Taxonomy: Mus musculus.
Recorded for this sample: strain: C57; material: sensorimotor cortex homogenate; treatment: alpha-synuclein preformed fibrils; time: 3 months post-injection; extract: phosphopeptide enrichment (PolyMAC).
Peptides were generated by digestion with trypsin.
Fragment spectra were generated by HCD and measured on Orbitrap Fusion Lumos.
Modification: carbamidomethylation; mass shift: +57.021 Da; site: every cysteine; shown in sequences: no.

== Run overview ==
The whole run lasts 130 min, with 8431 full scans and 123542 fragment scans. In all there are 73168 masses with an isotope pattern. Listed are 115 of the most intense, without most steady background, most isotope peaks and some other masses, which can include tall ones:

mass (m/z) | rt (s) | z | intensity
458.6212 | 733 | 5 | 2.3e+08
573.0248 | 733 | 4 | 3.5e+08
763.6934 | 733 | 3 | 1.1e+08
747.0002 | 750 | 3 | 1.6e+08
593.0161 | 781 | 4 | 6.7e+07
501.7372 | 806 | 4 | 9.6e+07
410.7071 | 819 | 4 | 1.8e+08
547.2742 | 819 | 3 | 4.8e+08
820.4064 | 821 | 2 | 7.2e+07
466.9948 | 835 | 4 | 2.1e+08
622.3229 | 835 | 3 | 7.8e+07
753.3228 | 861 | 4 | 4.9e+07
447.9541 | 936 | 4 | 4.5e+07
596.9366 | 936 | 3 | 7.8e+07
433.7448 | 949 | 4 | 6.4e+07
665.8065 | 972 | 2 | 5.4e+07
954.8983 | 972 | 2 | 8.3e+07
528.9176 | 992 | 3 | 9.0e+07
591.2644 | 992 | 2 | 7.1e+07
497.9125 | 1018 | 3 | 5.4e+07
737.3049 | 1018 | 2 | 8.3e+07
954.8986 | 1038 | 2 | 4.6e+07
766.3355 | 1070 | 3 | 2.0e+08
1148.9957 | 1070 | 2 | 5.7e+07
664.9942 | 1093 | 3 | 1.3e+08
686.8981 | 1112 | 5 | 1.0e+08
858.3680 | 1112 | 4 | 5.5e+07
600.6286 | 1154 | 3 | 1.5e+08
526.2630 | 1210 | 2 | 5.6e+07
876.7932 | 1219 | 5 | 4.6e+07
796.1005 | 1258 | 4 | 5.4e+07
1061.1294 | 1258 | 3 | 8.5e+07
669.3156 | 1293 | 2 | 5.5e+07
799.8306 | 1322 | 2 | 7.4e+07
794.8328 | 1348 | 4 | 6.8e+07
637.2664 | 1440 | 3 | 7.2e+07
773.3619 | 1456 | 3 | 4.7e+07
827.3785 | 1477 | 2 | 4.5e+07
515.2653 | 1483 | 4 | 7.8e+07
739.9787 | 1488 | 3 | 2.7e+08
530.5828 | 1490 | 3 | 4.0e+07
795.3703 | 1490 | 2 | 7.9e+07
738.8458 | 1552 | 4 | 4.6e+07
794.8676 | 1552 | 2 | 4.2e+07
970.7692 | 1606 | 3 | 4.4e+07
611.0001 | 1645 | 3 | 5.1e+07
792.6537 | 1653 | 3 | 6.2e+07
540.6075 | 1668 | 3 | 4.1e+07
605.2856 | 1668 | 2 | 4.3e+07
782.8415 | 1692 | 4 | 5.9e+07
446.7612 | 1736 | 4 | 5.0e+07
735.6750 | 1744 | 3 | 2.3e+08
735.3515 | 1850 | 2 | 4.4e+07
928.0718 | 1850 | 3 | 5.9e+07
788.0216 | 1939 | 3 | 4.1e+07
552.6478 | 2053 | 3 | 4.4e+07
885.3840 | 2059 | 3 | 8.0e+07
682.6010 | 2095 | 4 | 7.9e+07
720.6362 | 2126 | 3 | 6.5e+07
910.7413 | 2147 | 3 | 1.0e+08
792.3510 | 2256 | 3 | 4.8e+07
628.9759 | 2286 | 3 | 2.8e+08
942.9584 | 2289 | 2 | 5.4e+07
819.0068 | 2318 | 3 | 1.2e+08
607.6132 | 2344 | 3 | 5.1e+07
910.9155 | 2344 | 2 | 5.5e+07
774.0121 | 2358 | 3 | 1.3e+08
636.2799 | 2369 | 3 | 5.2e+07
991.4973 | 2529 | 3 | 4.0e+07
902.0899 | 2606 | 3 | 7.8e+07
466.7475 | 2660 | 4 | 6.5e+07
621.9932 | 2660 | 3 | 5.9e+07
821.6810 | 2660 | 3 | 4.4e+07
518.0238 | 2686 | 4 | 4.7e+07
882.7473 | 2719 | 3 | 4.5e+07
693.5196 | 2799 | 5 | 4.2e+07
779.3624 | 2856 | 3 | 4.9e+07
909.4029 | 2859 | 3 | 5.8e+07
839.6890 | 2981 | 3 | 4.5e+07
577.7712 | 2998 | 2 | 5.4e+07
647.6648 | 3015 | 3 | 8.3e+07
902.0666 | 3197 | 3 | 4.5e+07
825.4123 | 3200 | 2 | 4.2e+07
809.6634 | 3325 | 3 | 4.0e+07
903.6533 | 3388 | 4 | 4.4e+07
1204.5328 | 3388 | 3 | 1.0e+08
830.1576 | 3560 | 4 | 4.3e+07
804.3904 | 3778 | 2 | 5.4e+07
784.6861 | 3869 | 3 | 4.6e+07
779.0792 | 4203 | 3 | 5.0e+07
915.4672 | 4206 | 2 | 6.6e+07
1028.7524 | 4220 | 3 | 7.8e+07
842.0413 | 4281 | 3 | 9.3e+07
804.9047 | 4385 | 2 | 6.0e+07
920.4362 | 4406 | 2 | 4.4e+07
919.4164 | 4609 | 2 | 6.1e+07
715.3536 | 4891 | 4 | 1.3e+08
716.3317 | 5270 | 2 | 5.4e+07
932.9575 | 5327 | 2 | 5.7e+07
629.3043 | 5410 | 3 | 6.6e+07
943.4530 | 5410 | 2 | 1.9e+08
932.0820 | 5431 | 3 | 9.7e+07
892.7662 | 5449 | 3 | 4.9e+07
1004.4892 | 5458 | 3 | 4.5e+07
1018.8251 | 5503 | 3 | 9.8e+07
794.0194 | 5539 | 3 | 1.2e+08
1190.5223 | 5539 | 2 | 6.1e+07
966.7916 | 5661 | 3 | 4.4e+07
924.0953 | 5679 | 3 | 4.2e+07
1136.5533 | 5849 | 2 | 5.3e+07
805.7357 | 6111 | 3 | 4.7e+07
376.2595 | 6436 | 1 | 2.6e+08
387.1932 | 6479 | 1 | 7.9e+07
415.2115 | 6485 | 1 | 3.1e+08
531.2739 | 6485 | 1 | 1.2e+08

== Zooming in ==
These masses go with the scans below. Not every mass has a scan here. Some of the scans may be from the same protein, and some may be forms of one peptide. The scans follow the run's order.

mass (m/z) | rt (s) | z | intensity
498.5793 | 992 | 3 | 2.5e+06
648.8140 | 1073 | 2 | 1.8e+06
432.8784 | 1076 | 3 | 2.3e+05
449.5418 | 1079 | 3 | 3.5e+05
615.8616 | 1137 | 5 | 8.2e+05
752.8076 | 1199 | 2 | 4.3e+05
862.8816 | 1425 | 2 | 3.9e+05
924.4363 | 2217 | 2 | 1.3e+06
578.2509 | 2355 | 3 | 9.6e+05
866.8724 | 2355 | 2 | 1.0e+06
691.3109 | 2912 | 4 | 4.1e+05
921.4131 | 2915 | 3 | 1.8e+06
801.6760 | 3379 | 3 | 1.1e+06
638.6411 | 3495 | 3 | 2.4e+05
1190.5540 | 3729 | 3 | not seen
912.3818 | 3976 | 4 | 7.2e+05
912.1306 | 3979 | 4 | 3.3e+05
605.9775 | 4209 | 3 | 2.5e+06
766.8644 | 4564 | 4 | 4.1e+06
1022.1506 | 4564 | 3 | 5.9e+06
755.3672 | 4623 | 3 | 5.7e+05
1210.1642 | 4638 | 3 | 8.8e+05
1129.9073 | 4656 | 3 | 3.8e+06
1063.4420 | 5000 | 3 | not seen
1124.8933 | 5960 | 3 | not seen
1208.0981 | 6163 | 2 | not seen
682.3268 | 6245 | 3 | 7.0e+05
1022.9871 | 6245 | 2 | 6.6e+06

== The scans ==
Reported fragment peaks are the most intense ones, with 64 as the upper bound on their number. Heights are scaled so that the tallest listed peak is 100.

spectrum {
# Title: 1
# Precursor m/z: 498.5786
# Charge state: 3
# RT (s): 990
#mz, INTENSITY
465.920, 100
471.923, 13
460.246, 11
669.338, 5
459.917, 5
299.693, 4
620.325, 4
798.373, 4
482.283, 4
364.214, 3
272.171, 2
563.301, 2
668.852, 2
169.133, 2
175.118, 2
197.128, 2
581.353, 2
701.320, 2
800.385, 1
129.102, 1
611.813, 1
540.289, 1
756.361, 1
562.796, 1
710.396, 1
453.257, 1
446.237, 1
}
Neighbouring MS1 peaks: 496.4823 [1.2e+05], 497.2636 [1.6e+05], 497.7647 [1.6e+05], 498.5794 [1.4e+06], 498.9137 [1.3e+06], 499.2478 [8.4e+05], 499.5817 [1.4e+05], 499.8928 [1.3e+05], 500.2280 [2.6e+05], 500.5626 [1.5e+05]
Assigned peaks:
m/z 175.118: y1 +R
m/z 272.171: y2 +P
m/z 299.693: y5++ +VAR
m/z 364.214: y6++ +E
m/z 482.283: y4-NH3
m/z 581.353: y5-NH3
m/z 710.396: y6-NH3
m/z 563.301: y10-H3PO4++
m/z 620.325: y11-H3PO4++
m/z 453.257: b4-H3PO4
m/z 540.289: b5-H3PO4
m/z 669.338: b6-H3PO4
m/z 798.373: b7-H3PO4
m/z 562.796: b10-H3PO4++
m/z 465.920: prec-H3PO4+++
Top hit: RNLS[Phospho]SEEVARPR
Match probability: 0.70
Other contenders: RNLSS[Phospho]EEVARPR (confidence 0.25)
These differ only in where the modification sits.

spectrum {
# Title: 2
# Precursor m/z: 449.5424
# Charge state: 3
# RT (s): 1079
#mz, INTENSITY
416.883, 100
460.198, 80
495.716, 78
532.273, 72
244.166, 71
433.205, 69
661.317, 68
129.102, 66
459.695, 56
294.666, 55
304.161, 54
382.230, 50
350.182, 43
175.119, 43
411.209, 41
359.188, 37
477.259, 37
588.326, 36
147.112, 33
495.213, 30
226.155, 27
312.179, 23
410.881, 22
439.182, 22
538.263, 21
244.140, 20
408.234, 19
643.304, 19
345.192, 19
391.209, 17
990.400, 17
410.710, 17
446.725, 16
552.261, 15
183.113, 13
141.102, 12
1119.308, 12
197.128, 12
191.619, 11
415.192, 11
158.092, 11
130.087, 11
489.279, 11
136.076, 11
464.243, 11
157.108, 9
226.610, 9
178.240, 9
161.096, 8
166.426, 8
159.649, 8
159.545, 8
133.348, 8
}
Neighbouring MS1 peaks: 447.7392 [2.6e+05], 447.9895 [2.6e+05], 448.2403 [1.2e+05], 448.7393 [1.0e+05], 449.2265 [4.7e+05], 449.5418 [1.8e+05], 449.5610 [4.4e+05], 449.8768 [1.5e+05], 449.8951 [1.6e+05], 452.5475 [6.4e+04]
Assigned peaks:
m/z 175.119: y1 +R
m/z 304.161: y2 +E
m/z 433.205: y3 +E
m/z 532.273: y4 +V
m/z 661.317: y5 +E
m/z 244.140: b2 +RS
m/z 391.209: b3 +F
m/z 157.108: y1-H2O
m/z 158.092: y1-NH3
m/z 415.192: y3-H2O
m/z 643.304: y5-H2O
m/z 588.326: b5-H3PO4
m/z 294.666: b5-H3PO4++
m/z 359.188: b6-H3PO4++
m/z 416.883: prec-H3PO4+++
Top hit: RSFS[Phospho]KEVEER
Match probability: 0.99

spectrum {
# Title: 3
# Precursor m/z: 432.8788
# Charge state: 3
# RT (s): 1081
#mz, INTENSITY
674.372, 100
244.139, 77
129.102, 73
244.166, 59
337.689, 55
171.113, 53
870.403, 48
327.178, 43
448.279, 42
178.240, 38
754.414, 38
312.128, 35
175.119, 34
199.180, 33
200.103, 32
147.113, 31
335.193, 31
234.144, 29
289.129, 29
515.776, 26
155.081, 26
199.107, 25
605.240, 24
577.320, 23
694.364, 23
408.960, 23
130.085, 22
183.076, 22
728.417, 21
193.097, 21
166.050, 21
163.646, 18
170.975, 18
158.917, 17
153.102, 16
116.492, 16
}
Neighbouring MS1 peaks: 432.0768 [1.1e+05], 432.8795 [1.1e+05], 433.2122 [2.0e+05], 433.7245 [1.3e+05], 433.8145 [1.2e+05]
Assigned peaks:
m/z 147.113: y1 +K
m/z 234.144: y2 +S
m/z 335.193: y3 +T
m/z 448.279: y4 +L
m/z 577.320: y5 +E
m/z 674.372: y6 +P
m/z 337.689: y6++
m/z 244.139: b2 +RS
m/z 312.128: b5++ +T[Phospho]PT
m/z 129.102: y1-H2O
m/z 130.085: y1-NH3
m/z 327.178: b3-H3PO4
m/z 605.240: b5-H2O
m/z 171.113: int PT-CO
m/z 199.107: int PT
Top hit: RST[Phospho]PTPELTSK
Match probability: 0.90

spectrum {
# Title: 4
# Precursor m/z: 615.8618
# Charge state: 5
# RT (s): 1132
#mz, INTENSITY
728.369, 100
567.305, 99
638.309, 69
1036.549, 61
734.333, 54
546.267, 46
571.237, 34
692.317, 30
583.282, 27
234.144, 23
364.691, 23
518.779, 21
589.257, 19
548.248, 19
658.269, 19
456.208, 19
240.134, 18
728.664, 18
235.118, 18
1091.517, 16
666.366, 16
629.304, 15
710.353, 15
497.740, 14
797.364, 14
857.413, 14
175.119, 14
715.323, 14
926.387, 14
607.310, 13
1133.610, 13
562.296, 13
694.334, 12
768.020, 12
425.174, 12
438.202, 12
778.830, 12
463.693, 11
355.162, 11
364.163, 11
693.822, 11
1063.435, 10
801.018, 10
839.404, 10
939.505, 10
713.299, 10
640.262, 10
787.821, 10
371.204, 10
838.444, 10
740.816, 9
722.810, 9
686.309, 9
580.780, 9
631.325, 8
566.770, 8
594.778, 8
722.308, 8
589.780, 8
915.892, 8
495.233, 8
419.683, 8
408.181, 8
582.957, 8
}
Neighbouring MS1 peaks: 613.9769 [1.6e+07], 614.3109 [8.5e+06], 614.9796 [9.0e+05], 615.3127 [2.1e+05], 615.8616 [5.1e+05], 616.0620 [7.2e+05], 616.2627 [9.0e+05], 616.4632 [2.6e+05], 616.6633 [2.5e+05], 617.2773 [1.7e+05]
Assigned peaks:
m/z 234.144: y2 +SK
m/z 371.204: y3 +H
m/z 631.325: y5 +PY
m/z 728.369: y6 +P
m/z 364.691: y6++
m/z 857.413: y7 +E
m/z 497.740: y8++ +H
m/z 1091.517: y9 +P
m/z 546.267: y9++
m/z 589.780: y10++ +S
m/z 638.309: y11++ +P
m/z 692.317: y18+++
m/z 710.353: y6-H2O
m/z 839.404: y7-H2O
m/z 580.780: y10-H2O++
m/z 629.304: y11-H2O++
m/z 693.822: y12-NH3++
m/z 240.134: b2-H2O
m/z 355.162: b3-H2O
m/z 456.208: b4-H2O
m/z 571.237: b5-H2O
m/z 658.269: b6-H2O
m/z 722.308: b14-H3PO4++
m/z 787.821: b15-H3PO4++
m/z 235.118: int PH
m/z 364.163: int PHE
m/z 495.233: int PPYH
m/z 548.248: int PSPHE
m/z 722.810: b14-H3PO4++ 13C
Top hit: EKDTDSTGS[Phospho]PDRDGMQPSPHEPPYHSK
Match probability: 0.75
Other contenders: EKDTDS[Phospho]TGSPDRDGMQPSPHEPPYHSK (confidence 0.10); EKDTDST[Phospho]GSPDRDGMQPSPHEPPYHSK (confidence 0.05)
These differ only in where the modification sits.

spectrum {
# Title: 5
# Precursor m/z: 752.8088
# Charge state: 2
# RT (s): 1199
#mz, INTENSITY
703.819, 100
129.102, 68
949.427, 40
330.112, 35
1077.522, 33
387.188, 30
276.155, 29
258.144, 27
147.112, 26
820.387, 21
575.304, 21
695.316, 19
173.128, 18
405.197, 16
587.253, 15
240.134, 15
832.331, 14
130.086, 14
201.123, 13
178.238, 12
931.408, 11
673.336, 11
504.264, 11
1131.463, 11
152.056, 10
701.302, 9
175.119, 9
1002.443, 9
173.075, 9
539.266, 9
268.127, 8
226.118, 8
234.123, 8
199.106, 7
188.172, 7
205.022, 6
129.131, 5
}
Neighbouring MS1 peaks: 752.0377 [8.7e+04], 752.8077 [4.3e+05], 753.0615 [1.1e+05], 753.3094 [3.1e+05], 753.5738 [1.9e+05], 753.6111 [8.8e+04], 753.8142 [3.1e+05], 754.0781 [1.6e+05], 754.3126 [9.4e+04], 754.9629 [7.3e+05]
Assigned peaks:
m/z 147.112: y1 +K
m/z 276.155: y2 +E
m/z 405.197: y3 +E
m/z 504.264: y4 +V
m/z 575.304: y5 +A
m/z 820.387: y7 +NM
m/z 949.427: y8 +E
m/z 1077.522: y9 +K
m/z 539.266: y9++
m/z 129.102: y1-H2O
m/z 130.086: y1-NH3
m/z 258.144: y2-H2O
m/z 387.188: y3-H2O
m/z 931.408: y8-H2O
m/z 330.112: b3-H3PO4
m/z 587.253: b5-H3PO4
m/z 832.331: b7-H3PO4
m/z 1002.443: b9-H3PO4
m/z 703.819: prec-H3PO4++
Top hit: S[Phospho]MEKENMAVEEK
Match probability: 0.99

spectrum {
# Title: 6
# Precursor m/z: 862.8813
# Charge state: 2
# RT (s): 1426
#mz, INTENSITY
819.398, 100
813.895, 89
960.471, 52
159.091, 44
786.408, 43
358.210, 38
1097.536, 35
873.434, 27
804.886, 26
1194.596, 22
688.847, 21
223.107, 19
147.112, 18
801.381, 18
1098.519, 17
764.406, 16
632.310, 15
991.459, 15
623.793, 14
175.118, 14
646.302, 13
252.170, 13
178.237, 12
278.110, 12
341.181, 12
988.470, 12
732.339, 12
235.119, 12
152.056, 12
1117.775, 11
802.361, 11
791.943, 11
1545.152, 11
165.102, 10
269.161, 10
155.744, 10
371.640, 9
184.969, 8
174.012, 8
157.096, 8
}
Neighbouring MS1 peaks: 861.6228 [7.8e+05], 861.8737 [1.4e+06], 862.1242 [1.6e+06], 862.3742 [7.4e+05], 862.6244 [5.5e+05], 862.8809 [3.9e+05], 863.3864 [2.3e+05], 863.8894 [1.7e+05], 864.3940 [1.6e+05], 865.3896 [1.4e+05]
Assigned peaks:
m/z 175.118: y1 +R
m/z 786.408: y7
m/z 873.434: y8 +S
m/z 960.471: y9 +S
m/z 1097.536: y10 +H
m/z 1194.596: y11 +P
m/z 632.310: y12-H3PO4++
m/z 688.847: y13-H3PO4++
m/z 223.107: a2
m/z 813.895: prec-H3PO4++
Top hit: SYIS[Phospho]PHSSPSQTPTR
Match probability: 0.90

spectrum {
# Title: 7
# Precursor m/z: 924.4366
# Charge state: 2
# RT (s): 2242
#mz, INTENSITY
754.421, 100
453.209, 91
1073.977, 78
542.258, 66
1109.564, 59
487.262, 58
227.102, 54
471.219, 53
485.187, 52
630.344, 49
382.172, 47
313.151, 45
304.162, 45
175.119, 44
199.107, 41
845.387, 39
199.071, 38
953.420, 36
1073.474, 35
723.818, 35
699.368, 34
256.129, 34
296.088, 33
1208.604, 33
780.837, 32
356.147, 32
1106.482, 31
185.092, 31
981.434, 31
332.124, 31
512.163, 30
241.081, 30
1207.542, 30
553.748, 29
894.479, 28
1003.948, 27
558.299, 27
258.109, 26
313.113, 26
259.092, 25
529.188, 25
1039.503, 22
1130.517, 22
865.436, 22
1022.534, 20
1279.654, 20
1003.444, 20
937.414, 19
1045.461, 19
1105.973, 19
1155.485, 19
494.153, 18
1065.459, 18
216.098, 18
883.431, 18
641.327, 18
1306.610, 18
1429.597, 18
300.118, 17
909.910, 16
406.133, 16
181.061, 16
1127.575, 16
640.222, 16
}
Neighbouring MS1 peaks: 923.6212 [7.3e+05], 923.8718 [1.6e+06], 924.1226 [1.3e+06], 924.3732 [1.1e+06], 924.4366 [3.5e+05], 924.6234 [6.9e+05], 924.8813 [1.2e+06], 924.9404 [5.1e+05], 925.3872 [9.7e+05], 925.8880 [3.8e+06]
Assigned peaks:
m/z 175.119: y1 +R
m/z 487.262: y5
m/z 558.299: y6 +A
m/z 754.421: y8 +PV
m/z 1207.542: y13
m/z 1306.610: y14 +V
m/z 185.092: b2 +[Acetyl]-AA
m/z 256.129: b3 +A
m/z 313.151: b4 +G
m/z 471.219: b6 +SA
m/z 542.258: b7 +A
m/z 641.327: b8 +V
m/z 894.479: y10-H3PO4
m/z 1022.534: y12-H3PO4
m/z 1109.564: y13-H3PO4
m/z 382.172: b5-H2O
m/z 453.209: b6-H2O
m/z 216.098: int AGS
Top hit: [Acetyl]-AAAGSAAVSGAGT[Phospho]PVAGPTGR
Match probability: 0.98

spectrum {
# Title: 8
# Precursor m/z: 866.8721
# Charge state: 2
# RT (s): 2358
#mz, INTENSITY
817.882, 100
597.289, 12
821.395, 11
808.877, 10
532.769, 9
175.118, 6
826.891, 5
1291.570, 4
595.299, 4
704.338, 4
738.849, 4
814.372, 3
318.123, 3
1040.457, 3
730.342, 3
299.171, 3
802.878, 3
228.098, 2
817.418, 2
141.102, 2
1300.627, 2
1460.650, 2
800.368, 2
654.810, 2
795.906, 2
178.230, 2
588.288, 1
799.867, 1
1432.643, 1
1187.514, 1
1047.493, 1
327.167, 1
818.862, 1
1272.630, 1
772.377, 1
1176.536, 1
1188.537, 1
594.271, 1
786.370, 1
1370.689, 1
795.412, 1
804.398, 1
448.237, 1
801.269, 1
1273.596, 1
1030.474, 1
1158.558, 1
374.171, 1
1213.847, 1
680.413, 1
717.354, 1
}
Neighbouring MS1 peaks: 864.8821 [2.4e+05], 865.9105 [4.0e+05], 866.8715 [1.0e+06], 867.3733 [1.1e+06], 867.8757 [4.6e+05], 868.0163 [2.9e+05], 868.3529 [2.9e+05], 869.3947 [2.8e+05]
Assigned peaks:
m/z 175.118: y1 +R
m/z 448.237: y3 +IC
m/z 595.299: y4 +F
m/z 821.395: y6 +PE
m/z 532.769: y8++ +SR
m/z 597.289: y9++ +E
m/z 654.810: y10++ +D
m/z 704.338: y11++ +V
m/z 318.123: y2-NH3
m/z 1047.493: y8-NH3
m/z 1176.536: y9-NH3
m/z 588.288: y9-H2O++
m/z 1291.570: y10-NH3
m/z 738.849: y12-H3PO4++
m/z 228.098: b3-H3PO4
m/z 327.167: b4-H3PO4
m/z 814.372: b8-H3PO4
m/z 1040.457: b10-H3PO4
m/z 594.271: b11-H3PO4++
m/z 1300.627: b12-H3PO4
m/z 1460.650: b13-H3PO4
m/z 817.882: prec-H3PO4++
m/z 374.171: int PEF
Top hit: SAS[Phospho]VDESRPEFICR
Match probability: 0.90
Other contenders: S[Phospho]ASVDESRPEFICR (confidence 0.05)
These differ only in where the modification sits.

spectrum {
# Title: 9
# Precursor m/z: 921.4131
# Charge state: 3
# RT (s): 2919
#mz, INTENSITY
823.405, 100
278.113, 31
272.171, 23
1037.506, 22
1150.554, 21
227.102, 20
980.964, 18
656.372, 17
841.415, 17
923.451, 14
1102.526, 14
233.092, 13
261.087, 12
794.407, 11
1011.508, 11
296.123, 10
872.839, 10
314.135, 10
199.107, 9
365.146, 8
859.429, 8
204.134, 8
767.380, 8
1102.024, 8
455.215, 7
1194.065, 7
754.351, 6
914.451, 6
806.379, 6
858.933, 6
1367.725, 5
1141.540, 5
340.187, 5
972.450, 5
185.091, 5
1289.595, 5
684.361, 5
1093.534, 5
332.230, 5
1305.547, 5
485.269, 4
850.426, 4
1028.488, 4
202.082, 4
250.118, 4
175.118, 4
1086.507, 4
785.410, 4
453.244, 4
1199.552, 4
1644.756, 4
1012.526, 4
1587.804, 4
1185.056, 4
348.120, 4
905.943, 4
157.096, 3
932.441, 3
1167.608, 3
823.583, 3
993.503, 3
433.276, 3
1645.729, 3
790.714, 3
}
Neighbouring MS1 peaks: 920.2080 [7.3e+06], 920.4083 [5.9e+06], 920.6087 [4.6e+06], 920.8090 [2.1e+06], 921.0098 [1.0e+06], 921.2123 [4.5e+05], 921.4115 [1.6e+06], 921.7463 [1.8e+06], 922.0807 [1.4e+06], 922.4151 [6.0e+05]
Assigned peaks:
m/z 204.134: y2 +GK
m/z 332.230: y3 +K
m/z 433.276: y4 +T
m/z 754.351: y7 +PGS[Phospho]
m/z 972.450: y17++
m/z 1086.507: y19++ +LD
m/z 1199.552: y21++ +PE
m/z 278.113: b2 +YN
m/z 365.146: b3 +S
m/z 656.372: y7-H3PO4
m/z 785.410: y8-H3PO4
m/z 914.451: y9-H3PO4
m/z 1011.508: y10-H3PO4
m/z 1167.608: y11-H3PO4
m/z 1367.725: y13-H3PO4
m/z 684.361: y13-H3PO4++
m/z 806.379: y14-NH3++
m/z 1587.804: y15-H3PO4
m/z 794.407: y15-H3PO4++
m/z 858.933: y16-H3PO4++
m/z 923.451: y17-H3PO4++
m/z 980.964: y18-H3PO4++
m/z 1037.506: y19-H3PO4++
m/z 1102.024: y20-H3PO4++
m/z 1150.554: y21-H3PO4++
m/z 1194.065: y22-H3PO4++
m/z 261.087: b2-NH3
m/z 348.120: b3-NH3
m/z 250.118: a2
m/z 157.096: int SP-CO
m/z 185.091: int SP
m/z 199.107: int PE-CO
m/z 202.082: int NS
m/z 227.102: int PE
m/z 296.123: int SPE-H2O
m/z 314.135: int SPE
m/z 340.187: int PEL
m/z 455.215: int PELD
m/z 859.429: y16-H3PO4++ 13C
m/z 1102.526: y20-H3PO4++ 13C
Top hit: YNSPELDEEGYSIRPEEPGS[Phospho]TKGK
Match probability: 0.90
Other contenders: YNSPELDEEGYSIRPEEPGST[Phospho]KGK (confidence 0.05)
These differ only in where the modification sits.

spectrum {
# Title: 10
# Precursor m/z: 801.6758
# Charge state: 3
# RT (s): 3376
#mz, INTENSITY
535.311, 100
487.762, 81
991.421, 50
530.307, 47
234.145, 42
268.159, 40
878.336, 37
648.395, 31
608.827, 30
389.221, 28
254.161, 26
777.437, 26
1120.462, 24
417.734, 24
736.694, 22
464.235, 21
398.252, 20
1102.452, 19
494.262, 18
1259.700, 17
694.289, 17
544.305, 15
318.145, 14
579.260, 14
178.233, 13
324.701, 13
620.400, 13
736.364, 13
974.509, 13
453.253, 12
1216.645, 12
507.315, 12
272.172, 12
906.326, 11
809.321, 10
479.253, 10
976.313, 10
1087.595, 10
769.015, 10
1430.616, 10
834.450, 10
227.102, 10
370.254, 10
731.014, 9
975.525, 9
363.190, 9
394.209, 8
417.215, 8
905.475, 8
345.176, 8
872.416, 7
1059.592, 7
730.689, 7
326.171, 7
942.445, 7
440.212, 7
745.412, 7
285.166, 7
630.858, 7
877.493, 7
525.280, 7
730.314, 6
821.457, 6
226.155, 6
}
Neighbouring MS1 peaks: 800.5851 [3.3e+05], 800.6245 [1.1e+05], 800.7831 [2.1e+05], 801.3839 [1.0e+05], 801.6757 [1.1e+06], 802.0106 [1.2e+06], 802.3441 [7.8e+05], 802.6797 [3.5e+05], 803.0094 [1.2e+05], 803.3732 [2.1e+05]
Assigned peaks:
m/z 234.145: y2 +SK
m/z 363.190: y3 +E
m/z 464.235: y4 +T
m/z 579.260: y5 +D
m/z 694.289: y6 +D
m/z 809.321: y7 +D
m/z 976.313: y8 +S[Phospho]
m/z 285.166: b2 +RQ
m/z 398.252: b3 +L
m/z 535.311: b4 +H
m/z 268.159: b4++
m/z 648.395: b5 +I
m/z 324.701: b5++
m/z 777.437: b6 +E
m/z 389.221: b6++
m/z 834.450: b7 +G
m/z 417.734: b7++
m/z 453.253: b8++ +A
m/z 345.176: y3-H2O
m/z 878.336: y8-H3PO4
m/z 991.421: y9-H3PO4
m/z 1120.462: y10-H3PO4
m/z 974.509: b9-H3PO4
m/z 487.762: b9-H3PO4++
m/z 1087.595: b10-H3PO4
m/z 544.305: b10-H3PO4++
m/z 1216.645: b11-H3PO4
m/z 608.827: b11-H3PO4++
m/z 370.254: a3
m/z 507.315: a4
m/z 620.400: a5
m/z 769.015: prec-H3PO4+++
Top hit: RQLHIEGAS[Phospho]LELS[Phospho]DDDTESK
Match probability: 0.99

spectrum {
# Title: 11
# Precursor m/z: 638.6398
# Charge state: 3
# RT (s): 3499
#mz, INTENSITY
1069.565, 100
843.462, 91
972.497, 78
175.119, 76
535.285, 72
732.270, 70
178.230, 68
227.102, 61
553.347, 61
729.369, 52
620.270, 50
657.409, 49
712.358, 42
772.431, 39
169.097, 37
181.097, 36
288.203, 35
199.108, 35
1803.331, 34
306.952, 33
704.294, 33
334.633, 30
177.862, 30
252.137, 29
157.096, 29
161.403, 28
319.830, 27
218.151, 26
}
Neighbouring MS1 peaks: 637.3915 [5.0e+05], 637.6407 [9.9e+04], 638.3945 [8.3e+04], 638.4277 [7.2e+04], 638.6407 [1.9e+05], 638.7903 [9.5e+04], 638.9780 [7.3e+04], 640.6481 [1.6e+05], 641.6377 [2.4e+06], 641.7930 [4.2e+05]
Assigned peaks:
m/z 175.119: y1 +R
m/z 288.203: y2 +L
m/z 657.409: y5 +QQI
m/z 772.431: y6 +D
m/z 843.462: y7 +A
m/z 1069.565: y9 +PE
m/z 535.285: y9++
m/z 732.270: b7
m/z 199.108: int PE-CO
m/z 227.102: int PE
Top hit: SSS[Phospho]HGPVLPEADQQILR
Match probability: 0.35
Other contenders: SS[Phospho]SHGPVLPEADQQILR (confidence 0.35); S[Phospho]SSHGPVLPEADQQILR (confidence 0.25)
These differ only in where the modification sits.

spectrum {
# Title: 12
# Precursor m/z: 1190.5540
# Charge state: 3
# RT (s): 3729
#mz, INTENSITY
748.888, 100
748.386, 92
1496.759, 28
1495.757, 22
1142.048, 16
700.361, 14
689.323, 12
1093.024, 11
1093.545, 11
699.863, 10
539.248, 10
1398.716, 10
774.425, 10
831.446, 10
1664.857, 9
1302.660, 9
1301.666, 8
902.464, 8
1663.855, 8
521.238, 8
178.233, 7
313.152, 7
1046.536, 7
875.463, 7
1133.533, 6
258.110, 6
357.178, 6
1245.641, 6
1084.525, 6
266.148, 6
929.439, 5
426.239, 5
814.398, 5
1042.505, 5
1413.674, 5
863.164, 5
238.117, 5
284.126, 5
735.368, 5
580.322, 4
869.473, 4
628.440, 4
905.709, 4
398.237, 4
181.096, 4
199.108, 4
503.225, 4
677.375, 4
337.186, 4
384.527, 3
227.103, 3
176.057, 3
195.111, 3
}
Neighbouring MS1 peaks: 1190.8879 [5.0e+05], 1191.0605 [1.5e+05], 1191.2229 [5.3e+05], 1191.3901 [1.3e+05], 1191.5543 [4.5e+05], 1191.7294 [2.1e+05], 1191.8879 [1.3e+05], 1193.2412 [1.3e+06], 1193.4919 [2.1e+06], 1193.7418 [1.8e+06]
Assigned peaks:
m/z 426.239: y4
m/z 580.322: y6 +GP
m/z 677.375: y7 +P
m/z 774.425: y8 +P
m/z 831.446: y9 +G
m/z 1046.536: y12 +GSA
m/z 1301.666: y15 +GPT
m/z 1398.716: y16 +P
m/z 699.863: y16++
m/z 1495.757: y17 +P
m/z 748.386: y17++
m/z 1663.855: y19 +PA
m/z 1093.024: y24++
m/z 258.110: b2 +EQ
m/z 357.178: b3 +V
m/z 875.463: b9-H3PO4
m/z 266.148: int PPA
m/z 284.126: int PAD
m/z 313.152: int GPTG
m/z 337.186: int PPAA
m/z 539.248: int PPAASD
m/z 700.361: y16++ 13C
m/z 748.888: y17++ 13C
m/z 1302.660: y15 13C
m/z 1496.759: y17 13C
m/z 1664.857: y19 13C
Top hit: EQVVT[Phospho]PPAASDIPADS[Phospho]PAPAPPGPTGSAGPPGPPGPR
Match probability: 0.75
Other contenders: EQVVT[Phospho]PPAAS[Phospho]DIPADSPAPAPPGPTGSAGPPGPPGPR (confidence 0.10); EQVVTPPAAS[Phospho]DIPADS[Phospho]PAPAPPGPTGSAGPPGPPGPR (confidence 0.05)
These differ only in where the modification sits.

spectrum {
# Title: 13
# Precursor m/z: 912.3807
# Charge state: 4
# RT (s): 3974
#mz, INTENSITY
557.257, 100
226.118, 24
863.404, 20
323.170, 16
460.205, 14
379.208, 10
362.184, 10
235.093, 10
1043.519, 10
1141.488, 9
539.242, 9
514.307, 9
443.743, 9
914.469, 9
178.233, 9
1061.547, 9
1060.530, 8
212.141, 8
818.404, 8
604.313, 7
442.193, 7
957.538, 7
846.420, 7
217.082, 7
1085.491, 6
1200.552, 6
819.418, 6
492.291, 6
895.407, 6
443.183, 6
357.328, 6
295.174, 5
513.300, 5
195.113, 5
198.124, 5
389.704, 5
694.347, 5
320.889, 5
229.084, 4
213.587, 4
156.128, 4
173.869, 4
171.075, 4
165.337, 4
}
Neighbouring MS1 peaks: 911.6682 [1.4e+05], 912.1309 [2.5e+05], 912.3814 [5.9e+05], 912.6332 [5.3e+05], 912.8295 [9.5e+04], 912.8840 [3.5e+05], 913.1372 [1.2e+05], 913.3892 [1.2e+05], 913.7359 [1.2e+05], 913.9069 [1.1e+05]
Assigned peaks:
m/z 235.093: y2 +SE
m/z 460.205: y4 +PQ
m/z 557.257: y5 +P
m/z 379.208: b3 +QLH
m/z 492.291: b4 +I
m/z 217.082: y2-H2O
m/z 442.193: y4-H2O
m/z 443.183: y4-NH3
m/z 539.242: y5-H2O
m/z 362.184: b3-NH3
m/z 604.313: b5-NH3
m/z 1141.488: b10-NH3
m/z 195.113: int PP
m/z 198.124: int QP-CO
m/z 226.118: int QP
m/z 323.170: int QPP
Top hit: QLHIEGAS[Phospho]LELS[Phospho]DDDTESKTSDVNDTQPPQSE with an M+1 precursor
Match probability: 0.10
Other contenders: QLHIEGAS[Phospho]LELSDDDTESKTS[Phospho]DVNDTQPPQSE with an M+1 precursor (confidence 0.10); QLHIEGAS[Phospho]LELSDDDTES[Phospho]KTSDVNDTQPPQSE with an M+1 precursor (confidence 0.10); QLHIEGAS[Phospho]LELSDDDT[Phospho]ESKTSDVNDTQPPQSE with an M+1 precursor (confidence 0.05); another sequence or form (confidence 0.65)
These differ only in where the modification sits.

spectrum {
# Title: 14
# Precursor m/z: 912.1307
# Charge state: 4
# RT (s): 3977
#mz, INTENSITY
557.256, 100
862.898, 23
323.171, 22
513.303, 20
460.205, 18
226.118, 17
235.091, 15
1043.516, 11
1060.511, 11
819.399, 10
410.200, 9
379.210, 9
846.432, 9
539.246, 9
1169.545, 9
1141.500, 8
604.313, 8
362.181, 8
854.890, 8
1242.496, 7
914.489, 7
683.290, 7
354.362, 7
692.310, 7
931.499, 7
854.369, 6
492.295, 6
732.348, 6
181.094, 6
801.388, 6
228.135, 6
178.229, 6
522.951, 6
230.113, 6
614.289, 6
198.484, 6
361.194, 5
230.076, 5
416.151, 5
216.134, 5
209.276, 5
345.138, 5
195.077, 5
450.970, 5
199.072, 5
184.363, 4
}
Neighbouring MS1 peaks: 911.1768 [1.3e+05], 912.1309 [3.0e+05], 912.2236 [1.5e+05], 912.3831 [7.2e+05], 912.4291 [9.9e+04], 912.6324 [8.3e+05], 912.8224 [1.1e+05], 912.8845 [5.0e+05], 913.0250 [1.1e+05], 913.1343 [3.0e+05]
Assigned peaks: none
Top hit: unknown

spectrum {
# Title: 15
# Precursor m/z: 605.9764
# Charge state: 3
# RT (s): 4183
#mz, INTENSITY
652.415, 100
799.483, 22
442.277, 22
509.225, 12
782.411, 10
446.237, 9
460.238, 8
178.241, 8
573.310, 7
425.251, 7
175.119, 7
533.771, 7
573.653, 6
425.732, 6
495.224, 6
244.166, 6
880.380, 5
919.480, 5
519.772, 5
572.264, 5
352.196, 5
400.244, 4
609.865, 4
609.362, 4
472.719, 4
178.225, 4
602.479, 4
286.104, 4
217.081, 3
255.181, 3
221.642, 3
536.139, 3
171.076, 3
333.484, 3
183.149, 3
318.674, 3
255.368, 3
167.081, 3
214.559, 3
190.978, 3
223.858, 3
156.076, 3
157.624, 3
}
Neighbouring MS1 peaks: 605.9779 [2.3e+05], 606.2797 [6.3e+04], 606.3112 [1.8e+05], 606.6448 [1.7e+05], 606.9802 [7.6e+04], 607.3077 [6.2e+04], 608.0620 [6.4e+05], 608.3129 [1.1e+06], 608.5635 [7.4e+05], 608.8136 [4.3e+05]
Assigned peaks:
m/z 175.119: y1 +R
m/z 442.277: y4 +PAV
m/z 221.642: y4++
m/z 652.415: y6 +PI
m/z 799.483: y7 +F
m/z 400.244: y7++
m/z 609.362: y11++
m/z 217.081: b2 +TD
m/z 880.380: b8
m/z 509.225: b9++ +H
m/z 425.251: y4-NH3
m/z 286.104: b3-H3PO4
m/z 572.264: b6-H3PO4
m/z 782.411: b8-H3PO4
m/z 460.238: b9-H3PO4++
m/z 533.771: b10-H3PO4++
m/z 609.865: y11++ 13C
Top hit: TDS[Phospho]SKAPLHFPIPAVR
Match probability: 0.65
Other contenders: TDSS[Phospho]KAPLHFPIPAVR (confidence 0.20); T[Phospho]DSSKAPLHFPIPAVR (confidence 0.10)
These differ only in where the modification sits.

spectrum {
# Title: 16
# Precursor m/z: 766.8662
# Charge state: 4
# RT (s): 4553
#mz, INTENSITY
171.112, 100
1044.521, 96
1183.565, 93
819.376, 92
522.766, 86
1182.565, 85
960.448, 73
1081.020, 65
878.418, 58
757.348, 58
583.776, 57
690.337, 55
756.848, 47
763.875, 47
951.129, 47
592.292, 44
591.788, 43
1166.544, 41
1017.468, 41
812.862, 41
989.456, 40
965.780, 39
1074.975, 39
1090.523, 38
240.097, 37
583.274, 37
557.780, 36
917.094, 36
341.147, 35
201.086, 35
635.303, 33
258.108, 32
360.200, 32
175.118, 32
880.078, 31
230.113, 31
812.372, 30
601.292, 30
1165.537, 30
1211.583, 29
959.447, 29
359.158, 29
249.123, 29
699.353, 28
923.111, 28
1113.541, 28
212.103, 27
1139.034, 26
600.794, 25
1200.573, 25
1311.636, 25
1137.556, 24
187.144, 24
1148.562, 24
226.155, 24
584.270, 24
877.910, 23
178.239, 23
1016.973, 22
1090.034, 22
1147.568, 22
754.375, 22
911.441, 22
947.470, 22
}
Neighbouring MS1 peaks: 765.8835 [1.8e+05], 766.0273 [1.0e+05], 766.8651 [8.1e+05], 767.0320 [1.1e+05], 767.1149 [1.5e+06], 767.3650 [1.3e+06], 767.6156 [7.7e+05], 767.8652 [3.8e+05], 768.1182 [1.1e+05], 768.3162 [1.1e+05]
Assigned peaks:
m/z 175.118: y1 +R
m/z 360.200: y3 +GQ
m/z 690.337: y6 +CGL
m/z 819.376: y7 +E
m/z 947.470: y8 +K
m/z 1044.521: y9 +P
m/z 522.766: y9++
m/z 756.848: y13++
m/z 877.910: y15++ +LE
m/z 959.447: y16++ +Y
m/z 171.112: b2 +VA
m/z 1147.568: b10
m/z 1113.541: y10-H3PO4
m/z 1200.573: y11-H3PO4
m/z 600.794: y11-H3PO4++
m/z 812.372: y14-H2O++
m/z 812.862: y14-NH3++
m/z 341.147: int EQT-H2O
m/z 359.158: int EQT
m/z 601.292: y11-H3PO4++ 13C
m/z 757.348: y13++ 13C
m/z 1148.562: b10 13C
Top hit: VAEQTFIKDDYLETLSS[Phospho]PKECGLGQR
Match probability: 0.90
Other contenders: VAEQTFIKDDYLETLS[Phospho]SPKECGLGQR (confidence 0.10)
These differ only in where the modification sits.

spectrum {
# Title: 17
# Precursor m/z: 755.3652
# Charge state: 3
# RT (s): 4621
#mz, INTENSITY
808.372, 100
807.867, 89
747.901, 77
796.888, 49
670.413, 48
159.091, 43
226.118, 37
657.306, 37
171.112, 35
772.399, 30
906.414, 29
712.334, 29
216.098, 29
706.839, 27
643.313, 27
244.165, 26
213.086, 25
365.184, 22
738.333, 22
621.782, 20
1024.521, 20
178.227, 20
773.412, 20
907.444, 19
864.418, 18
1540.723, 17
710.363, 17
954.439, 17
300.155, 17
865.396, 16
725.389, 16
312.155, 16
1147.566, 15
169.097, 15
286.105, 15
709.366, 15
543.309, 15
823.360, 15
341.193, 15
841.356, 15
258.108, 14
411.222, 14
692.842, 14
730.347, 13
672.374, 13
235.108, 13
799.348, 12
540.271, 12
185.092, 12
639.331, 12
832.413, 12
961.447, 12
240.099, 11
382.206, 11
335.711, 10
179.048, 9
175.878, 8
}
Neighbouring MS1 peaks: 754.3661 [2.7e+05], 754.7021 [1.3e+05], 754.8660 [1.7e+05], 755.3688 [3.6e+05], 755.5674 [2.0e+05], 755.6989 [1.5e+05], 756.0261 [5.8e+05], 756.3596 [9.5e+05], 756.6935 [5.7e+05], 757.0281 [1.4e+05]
Relative to scan 16, the neutral mass is about 800.36 Da lighter. Shared peaks include scan 16's b2 and b10. Moved by the same mass: scan 16's y9 to 244.165 (y2 here).
Assigned peaks:
m/z 244.165: y2 +PK
m/z 712.334: y6
m/z 841.356: y7 +E
m/z 954.439: y8 +L
m/z 738.333: y12++
m/z 171.112: b2 +VA
m/z 300.155: b3 +E
m/z 1147.566: b10
m/z 823.360: y7-H2O
m/z 772.399: b7-NH3
Top hit: VAEQTFIKDDYLETLSS[Phospho]PK
Match probability: 0.65
Other contenders: VAEQTFIKDDYLETLS[Phospho]SPK (confidence 0.20); another sequence or form (confidence 0.15)
These differ only in where the modification sits.
Likely co-fragmented peptide: GPAVGIDLGTTYSCVGVFQHGK (3+), giving b3 226.118, y3 341.193, b5 382.206, y14 1540.723

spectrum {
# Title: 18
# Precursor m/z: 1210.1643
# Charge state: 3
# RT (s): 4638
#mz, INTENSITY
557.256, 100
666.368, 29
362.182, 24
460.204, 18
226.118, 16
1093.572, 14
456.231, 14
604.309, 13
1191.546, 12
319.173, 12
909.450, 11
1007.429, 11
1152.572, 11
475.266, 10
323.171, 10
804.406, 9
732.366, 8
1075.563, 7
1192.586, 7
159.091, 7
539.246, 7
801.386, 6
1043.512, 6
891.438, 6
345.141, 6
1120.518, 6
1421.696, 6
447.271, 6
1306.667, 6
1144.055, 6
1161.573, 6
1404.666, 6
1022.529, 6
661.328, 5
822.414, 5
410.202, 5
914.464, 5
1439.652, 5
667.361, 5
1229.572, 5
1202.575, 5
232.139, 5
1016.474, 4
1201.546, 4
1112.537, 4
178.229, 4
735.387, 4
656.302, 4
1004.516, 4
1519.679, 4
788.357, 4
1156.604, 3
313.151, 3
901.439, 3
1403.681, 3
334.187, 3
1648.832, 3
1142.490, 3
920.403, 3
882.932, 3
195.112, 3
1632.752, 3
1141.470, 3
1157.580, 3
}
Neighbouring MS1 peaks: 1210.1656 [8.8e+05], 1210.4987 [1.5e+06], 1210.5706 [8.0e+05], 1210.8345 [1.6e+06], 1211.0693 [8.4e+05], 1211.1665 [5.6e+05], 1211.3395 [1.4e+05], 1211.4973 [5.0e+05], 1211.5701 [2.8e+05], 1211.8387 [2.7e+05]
Assigned peaks:
m/z 460.204: y4
m/z 557.256: y5 +P
m/z 362.182: b3 +[Gln->pyro-Glu]-QLH
m/z 475.266: b4 +I
m/z 604.309: b5 +E
m/z 661.328: b6 +G
m/z 732.366: b7 +A
m/z 345.141: y3-H2O
m/z 539.246: y5-H2O
m/z 801.386: b8-H3PO4
m/z 914.464: b9-H3PO4
m/z 1043.512: b10-H3PO4
m/z 1156.604: b11-H3PO4
m/z 334.187: a3
m/z 447.271: a4
m/z 195.112: int PP
m/z 226.118: int QP
m/z 313.151: int PQS
m/z 323.171: int QPP
m/z 410.202: int PPQS
Top hit: [Gln->pyro-Glu]-QLHIEGAS[Phospho]LELS[Phospho]DDDTESKTSDVNDTQPPQSE
Match probability: 0.15
Other contenders: [Gln->pyro-Glu]-QLHIEGAS[Phospho]LELSDDDTESKTS[Phospho]DVNDTQPPQSE (confidence 0.10); [Gln->pyro-Glu]-QLHIEGAS[Phospho]LELSDDDTES[Phospho]KTSDVNDTQPPQSE (confidence 0.05); [Gln->pyro-Glu]-QLHIEGAS[Phospho]LELSDDDT[Phospho]ESKTSDVNDTQPPQSE (confidence 0.05); another sequence or form (confidence 0.65)
These differ only in where the modification sits.

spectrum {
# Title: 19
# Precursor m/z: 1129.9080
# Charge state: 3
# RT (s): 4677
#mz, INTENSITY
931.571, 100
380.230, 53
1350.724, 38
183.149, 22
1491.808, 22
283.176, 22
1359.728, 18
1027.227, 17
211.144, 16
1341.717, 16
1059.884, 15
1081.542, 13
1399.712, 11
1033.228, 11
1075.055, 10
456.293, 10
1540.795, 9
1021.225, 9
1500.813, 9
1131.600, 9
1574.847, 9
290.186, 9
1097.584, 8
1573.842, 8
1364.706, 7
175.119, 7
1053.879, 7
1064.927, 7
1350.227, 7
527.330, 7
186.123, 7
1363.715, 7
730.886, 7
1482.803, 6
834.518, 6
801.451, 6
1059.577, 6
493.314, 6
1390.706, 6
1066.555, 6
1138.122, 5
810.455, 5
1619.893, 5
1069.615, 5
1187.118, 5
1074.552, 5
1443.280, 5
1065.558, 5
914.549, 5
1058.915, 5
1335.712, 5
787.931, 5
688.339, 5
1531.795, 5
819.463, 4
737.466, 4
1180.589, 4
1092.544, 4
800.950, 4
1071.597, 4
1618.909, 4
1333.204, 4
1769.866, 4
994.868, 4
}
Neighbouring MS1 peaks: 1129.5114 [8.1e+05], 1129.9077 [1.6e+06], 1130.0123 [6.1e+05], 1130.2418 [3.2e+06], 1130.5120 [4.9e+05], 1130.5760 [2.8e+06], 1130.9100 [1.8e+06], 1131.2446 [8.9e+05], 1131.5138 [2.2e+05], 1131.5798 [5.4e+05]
Assigned peaks:
m/z 175.119: y1 +R
m/z 456.293: y4 +PLA
m/z 527.330: y5 +A
m/z 737.466: y7 +PI
m/z 834.518: y8 +P
m/z 931.571: y9 +P
m/z 211.144: b2 +LP
m/z 493.314: b5 +PGK
m/z 914.549: y9-NH3
m/z 1081.542: y10-NH3
m/z 1618.909: y16-H3PO4
m/z 290.186: b3-H2O
m/z 1573.842: b16-H3PO4
m/z 183.149: a2
m/z 283.176: int PGK
m/z 380.230: int PPGK
m/z 1574.847: b16-H3PO4 13C
Top hit: LPPGKPGVGDVSRPFS[Phospho]PPIHSSS[Phospho]PPPIAPLAR
Match probability: 0.35
Other contenders: LPPGKPGVGDVSRPFS[Phospho]PPIHS[Phospho]SSPPPIAPLAR (confidence 0.15); LPPGKPGVGDVS[Phospho]RPFSPPIHSSS[Phospho]PPPIAPLAR (confidence 0.10); LPPGKPGVGDVSRPFSPPIHS[Phospho]SS[Phospho]PPPIAPLAR (confidence 0.10); another sequence or form (confidence 0.30)
These differ only in where the modification sits.

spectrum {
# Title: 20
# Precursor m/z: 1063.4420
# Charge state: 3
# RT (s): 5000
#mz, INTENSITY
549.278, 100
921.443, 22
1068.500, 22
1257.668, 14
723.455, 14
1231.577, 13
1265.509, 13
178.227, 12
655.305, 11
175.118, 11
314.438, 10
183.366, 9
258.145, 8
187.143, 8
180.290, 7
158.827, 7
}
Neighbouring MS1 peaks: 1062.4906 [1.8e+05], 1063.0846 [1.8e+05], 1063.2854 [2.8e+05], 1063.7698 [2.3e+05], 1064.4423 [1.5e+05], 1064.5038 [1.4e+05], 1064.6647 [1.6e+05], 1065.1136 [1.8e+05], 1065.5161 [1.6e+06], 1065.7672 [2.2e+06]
Assigned peaks:
m/z 175.118: y1 +R
m/z 549.278: y4 +PNY
m/z 921.443: y8
m/z 1068.500: y9 +F
m/z 1231.577: y10 +Y
m/z 258.145: b3 +SAV
Top hit: SAVHYDEDS[Phospho]GSEEETLQYFSAVDPNYR
Match probability: 0.20
Other contenders: SAVHYDEDSGS[Phospho]EEETLQYFSAVDPNYR (confidence 0.15); SAVHYDEDSGSEEET[Phospho]LQYFSAVDPNYR (confidence 0.10); SAVHY[Phospho]DEDSGSEEETLQYFSAVDPNYR (confidence 0.05); another sequence or form (confidence 0.50)
These differ only in where the modification sits.

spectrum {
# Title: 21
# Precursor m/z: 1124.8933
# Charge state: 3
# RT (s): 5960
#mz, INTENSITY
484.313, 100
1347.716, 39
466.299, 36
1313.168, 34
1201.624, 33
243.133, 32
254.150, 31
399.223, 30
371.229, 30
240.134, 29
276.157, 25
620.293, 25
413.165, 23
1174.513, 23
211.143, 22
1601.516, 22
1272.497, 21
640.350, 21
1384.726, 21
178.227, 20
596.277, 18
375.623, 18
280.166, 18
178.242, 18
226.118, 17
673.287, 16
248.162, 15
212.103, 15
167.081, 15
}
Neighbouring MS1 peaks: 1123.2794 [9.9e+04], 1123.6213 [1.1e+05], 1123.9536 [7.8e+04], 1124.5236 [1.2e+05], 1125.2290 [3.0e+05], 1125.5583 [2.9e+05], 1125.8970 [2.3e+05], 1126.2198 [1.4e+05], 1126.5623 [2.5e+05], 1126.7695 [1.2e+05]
Assigned peaks:
m/z 276.157: y2 +EK
m/z 620.293: y5 +NTE
m/z 1201.624: y11
m/z 243.133: b2 +IE
m/z 371.229: b3 +K
m/z 484.313: b4 +L
m/z 466.299: b4-H2O
m/z 254.150: int GPV
Top hit: IEKLPSIS[Phospho]DLDSIFGPVLS[Phospho]PKSVAVNTEEK
Match probability: 0.20
Other contenders: IEKLPSISDLDS[Phospho]IFGPVLS[Phospho]PKSVAVNTEEK (confidence 0.15); IEKLPS[Phospho]ISDLDSIFGPVLS[Phospho]PKSVAVNTEEK (confidence 0.10); IEKLPSISDLDSIFGPVLS[Phospho]PKS[Phospho]VAVNTEEK (confidence 0.05); another sequence or form (confidence 0.50)
These differ only in where the modification sits.

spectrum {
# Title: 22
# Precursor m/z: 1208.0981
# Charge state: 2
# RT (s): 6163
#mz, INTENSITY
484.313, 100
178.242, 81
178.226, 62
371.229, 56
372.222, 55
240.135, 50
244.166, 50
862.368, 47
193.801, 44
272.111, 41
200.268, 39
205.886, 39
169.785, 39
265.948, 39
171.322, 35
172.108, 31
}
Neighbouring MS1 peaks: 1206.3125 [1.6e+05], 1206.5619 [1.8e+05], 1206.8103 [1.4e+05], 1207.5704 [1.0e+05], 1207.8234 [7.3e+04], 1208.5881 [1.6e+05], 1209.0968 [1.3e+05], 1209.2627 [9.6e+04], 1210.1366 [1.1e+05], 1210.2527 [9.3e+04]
Assigned peaks:
m/z 244.166: y2 +PK
m/z 371.229: b3 +IEK
m/z 484.313: b4 +L
Top hit: IEKLPSISDLDS[Phospho]IFGPVLS[Phospho]PK
Match probability: 0.20
Other contenders: IEKLPS[Phospho]ISDLDSIFGPVLS[Phospho]PK (confidence 0.15); IEKLPSIS[Phospho]DLDSIFGPVLS[Phospho]PK (confidence 0.15); another sequence or form (confidence 0.50)
These differ only in where the modification sits.

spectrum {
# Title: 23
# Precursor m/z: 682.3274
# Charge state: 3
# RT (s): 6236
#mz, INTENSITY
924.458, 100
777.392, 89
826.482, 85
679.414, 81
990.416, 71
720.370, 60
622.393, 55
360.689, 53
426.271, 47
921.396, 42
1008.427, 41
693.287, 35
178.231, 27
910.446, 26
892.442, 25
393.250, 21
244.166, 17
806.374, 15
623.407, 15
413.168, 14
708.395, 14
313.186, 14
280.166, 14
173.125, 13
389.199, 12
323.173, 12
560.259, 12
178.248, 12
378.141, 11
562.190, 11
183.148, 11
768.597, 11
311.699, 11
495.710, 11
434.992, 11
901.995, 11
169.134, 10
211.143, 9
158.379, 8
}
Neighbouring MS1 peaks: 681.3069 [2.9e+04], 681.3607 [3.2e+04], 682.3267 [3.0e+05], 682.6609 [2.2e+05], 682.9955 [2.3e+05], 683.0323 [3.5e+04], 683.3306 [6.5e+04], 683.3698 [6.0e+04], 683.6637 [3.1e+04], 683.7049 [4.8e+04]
Assigned peaks:
m/z 244.166: y2 +PK
m/z 720.370: y6
m/z 360.689: y6++
m/z 777.392: y7 +G
m/z 389.199: y7++
m/z 924.458: y8 +F
m/z 211.143: b2 +LP
m/z 378.141: b3 +S[Phospho]
m/z 693.287: b6 +ISD
m/z 806.374: b7 +L
m/z 921.396: b8 +D
m/z 1008.427: b9 +S
m/z 313.186: y3-H3PO4
m/z 426.271: y4-H3PO4
m/z 622.393: y6-H3PO4
m/z 311.699: y6-H3PO4++
m/z 679.414: y7-H3PO4
m/z 826.482: y8-H3PO4
m/z 280.166: b3-H3PO4
m/z 393.250: b4-H3PO4
m/z 708.395: b7-H3PO4
m/z 910.446: b9-H3PO4
m/z 990.416: b9-H2O
m/z 183.148: a2
Top hit: LPS[Phospho]ISDLDSIFGPVLS[Phospho]PK
Match probability: 0.85
Other contenders: LPSIS[Phospho]DLDSIFGPVLS[Phospho]PK (confidence 0.10)
These differ only in where the modification sits.

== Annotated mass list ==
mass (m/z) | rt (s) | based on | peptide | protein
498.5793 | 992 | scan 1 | RNLS[Phospho]SEEVARPR (site uncertain) | Sgip1
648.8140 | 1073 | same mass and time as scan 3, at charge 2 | RST[Phospho]PTPELTSK | Sgip1
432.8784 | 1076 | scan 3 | RST[Phospho]PTPELTSK | Sgip1
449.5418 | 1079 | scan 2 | RSFS[Phospho]KEVEER | Eif4g1
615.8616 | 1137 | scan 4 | EKDTDSTGS[Phospho]PDRDGMQPSPHEPPYHSK (site uncertain) | Sgip1
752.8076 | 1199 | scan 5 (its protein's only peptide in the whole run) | S[Phospho]MEKENMAVEEK | Ccdc9 (rests on one peptide)
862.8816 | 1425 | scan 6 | SYIS[Phospho]PHSSPSQTPTR | a variant or close relative of Atg2b
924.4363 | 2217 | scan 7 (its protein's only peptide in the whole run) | [Acetyl]-AAAGSAAVSGAGT[Phospho]PVAGPTGR | Snapin (rests on one peptide)
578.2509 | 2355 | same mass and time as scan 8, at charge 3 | SAS[Phospho]VDESRPEFICR (site uncertain) | Atg2b
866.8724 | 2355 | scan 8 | SAS[Phospho]VDESRPEFICR (site uncertain) | Atg2b
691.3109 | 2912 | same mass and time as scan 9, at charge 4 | YNSPELDEEGYSIRPEEPGS[Phospho]TKGK (site uncertain) | Sgip1
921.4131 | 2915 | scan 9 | YNSPELDEEGYSIRPEEPGS[Phospho]TKGK (site uncertain) | Sgip1
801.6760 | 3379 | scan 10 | RQLHIEGAS[Phospho]LELS[Phospho]DDDTESK | Myh10
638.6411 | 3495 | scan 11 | SSS[Phospho]HGPVLPEADQQILR (site uncertain) | Atg2b
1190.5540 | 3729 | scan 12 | EQVVT[Phospho]PPAASDIPADS[Phospho]PAPAPPGPTGSAGPPGPPGPR (site uncertain) | Sgip1
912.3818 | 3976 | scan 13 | QLHIEGAS[Phospho]LELS[Phospho]DDDTESKTSDVNDTQPPQSE with an M+1 precursor (only a guess) | Myh10, if the peptide is right
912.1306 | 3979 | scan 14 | no label | -
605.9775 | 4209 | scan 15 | TDS[Phospho]SKAPLHFPIPAVR (site uncertain) | Atg2b
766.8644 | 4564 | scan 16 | VAEQTFIKDDYLETLSS[Phospho]PKECGLGQR (site uncertain) | Sgip1
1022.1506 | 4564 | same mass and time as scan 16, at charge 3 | VAEQTFIKDDYLETLSS[Phospho]PKECGLGQR (site uncertain) | Sgip1
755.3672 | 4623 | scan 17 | VAEQTFIKDDYLETLSS[Phospho]PK (site uncertain) | Sgip1
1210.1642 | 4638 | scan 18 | [Gln->pyro-Glu]-QLHIEGAS[Phospho]LELS[Phospho]DDDTESKTSDVNDTQPPQSE (only a guess) | Myh10, if the peptide is right
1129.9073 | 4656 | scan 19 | LPPGKPGVGDVSRPFS[Phospho]PPIHSSS[Phospho]PPPIAPLAR (only a guess) | Sgip1, if the peptide is right
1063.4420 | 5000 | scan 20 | SAVHYDEDS[Phospho]GSEEETLQYFSAVDPNYR (only a guess) | Atg2b, if the peptide is right
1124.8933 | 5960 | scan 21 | IEKLPSIS[Phospho]DLDSIFGPVLS[Phospho]PKSVAVNTEEK (only a guess) | Sgip1, if the peptide is right
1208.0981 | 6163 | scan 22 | IEKLPSISDLDS[Phospho]IFGPVLS[Phospho]PK (only a guess) | Sgip1, if the peptide is right
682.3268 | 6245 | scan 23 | LPS[Phospho]ISDLDSIFGPVLS[Phospho]PK (site uncertain) | Sgip1
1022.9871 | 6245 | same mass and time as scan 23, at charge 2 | LPS[Phospho]ISDLDSIFGPVLS[Phospho]PK (site uncertain) | Sgip1

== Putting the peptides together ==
- Scans 1, 3, 4, 9, 12, 16, 17 and 23: 8 peptides of SH3-containing GRB2-like protein 3-interacting protein 1 (Sgip1, Q8VD37). These scans cover residues 19-45, 76-99, 166-188, 285-302, 331-367 and 382-407 of its 806 residues. Scans 19, 21 and 22 may belong here too.
- Scans 6, 8, 11 and 15: 4 peptides of Autophagy-related protein 2 homolog B (Atg2b, Q80XK6) or of its close relatives. Scan 20 may belong here too.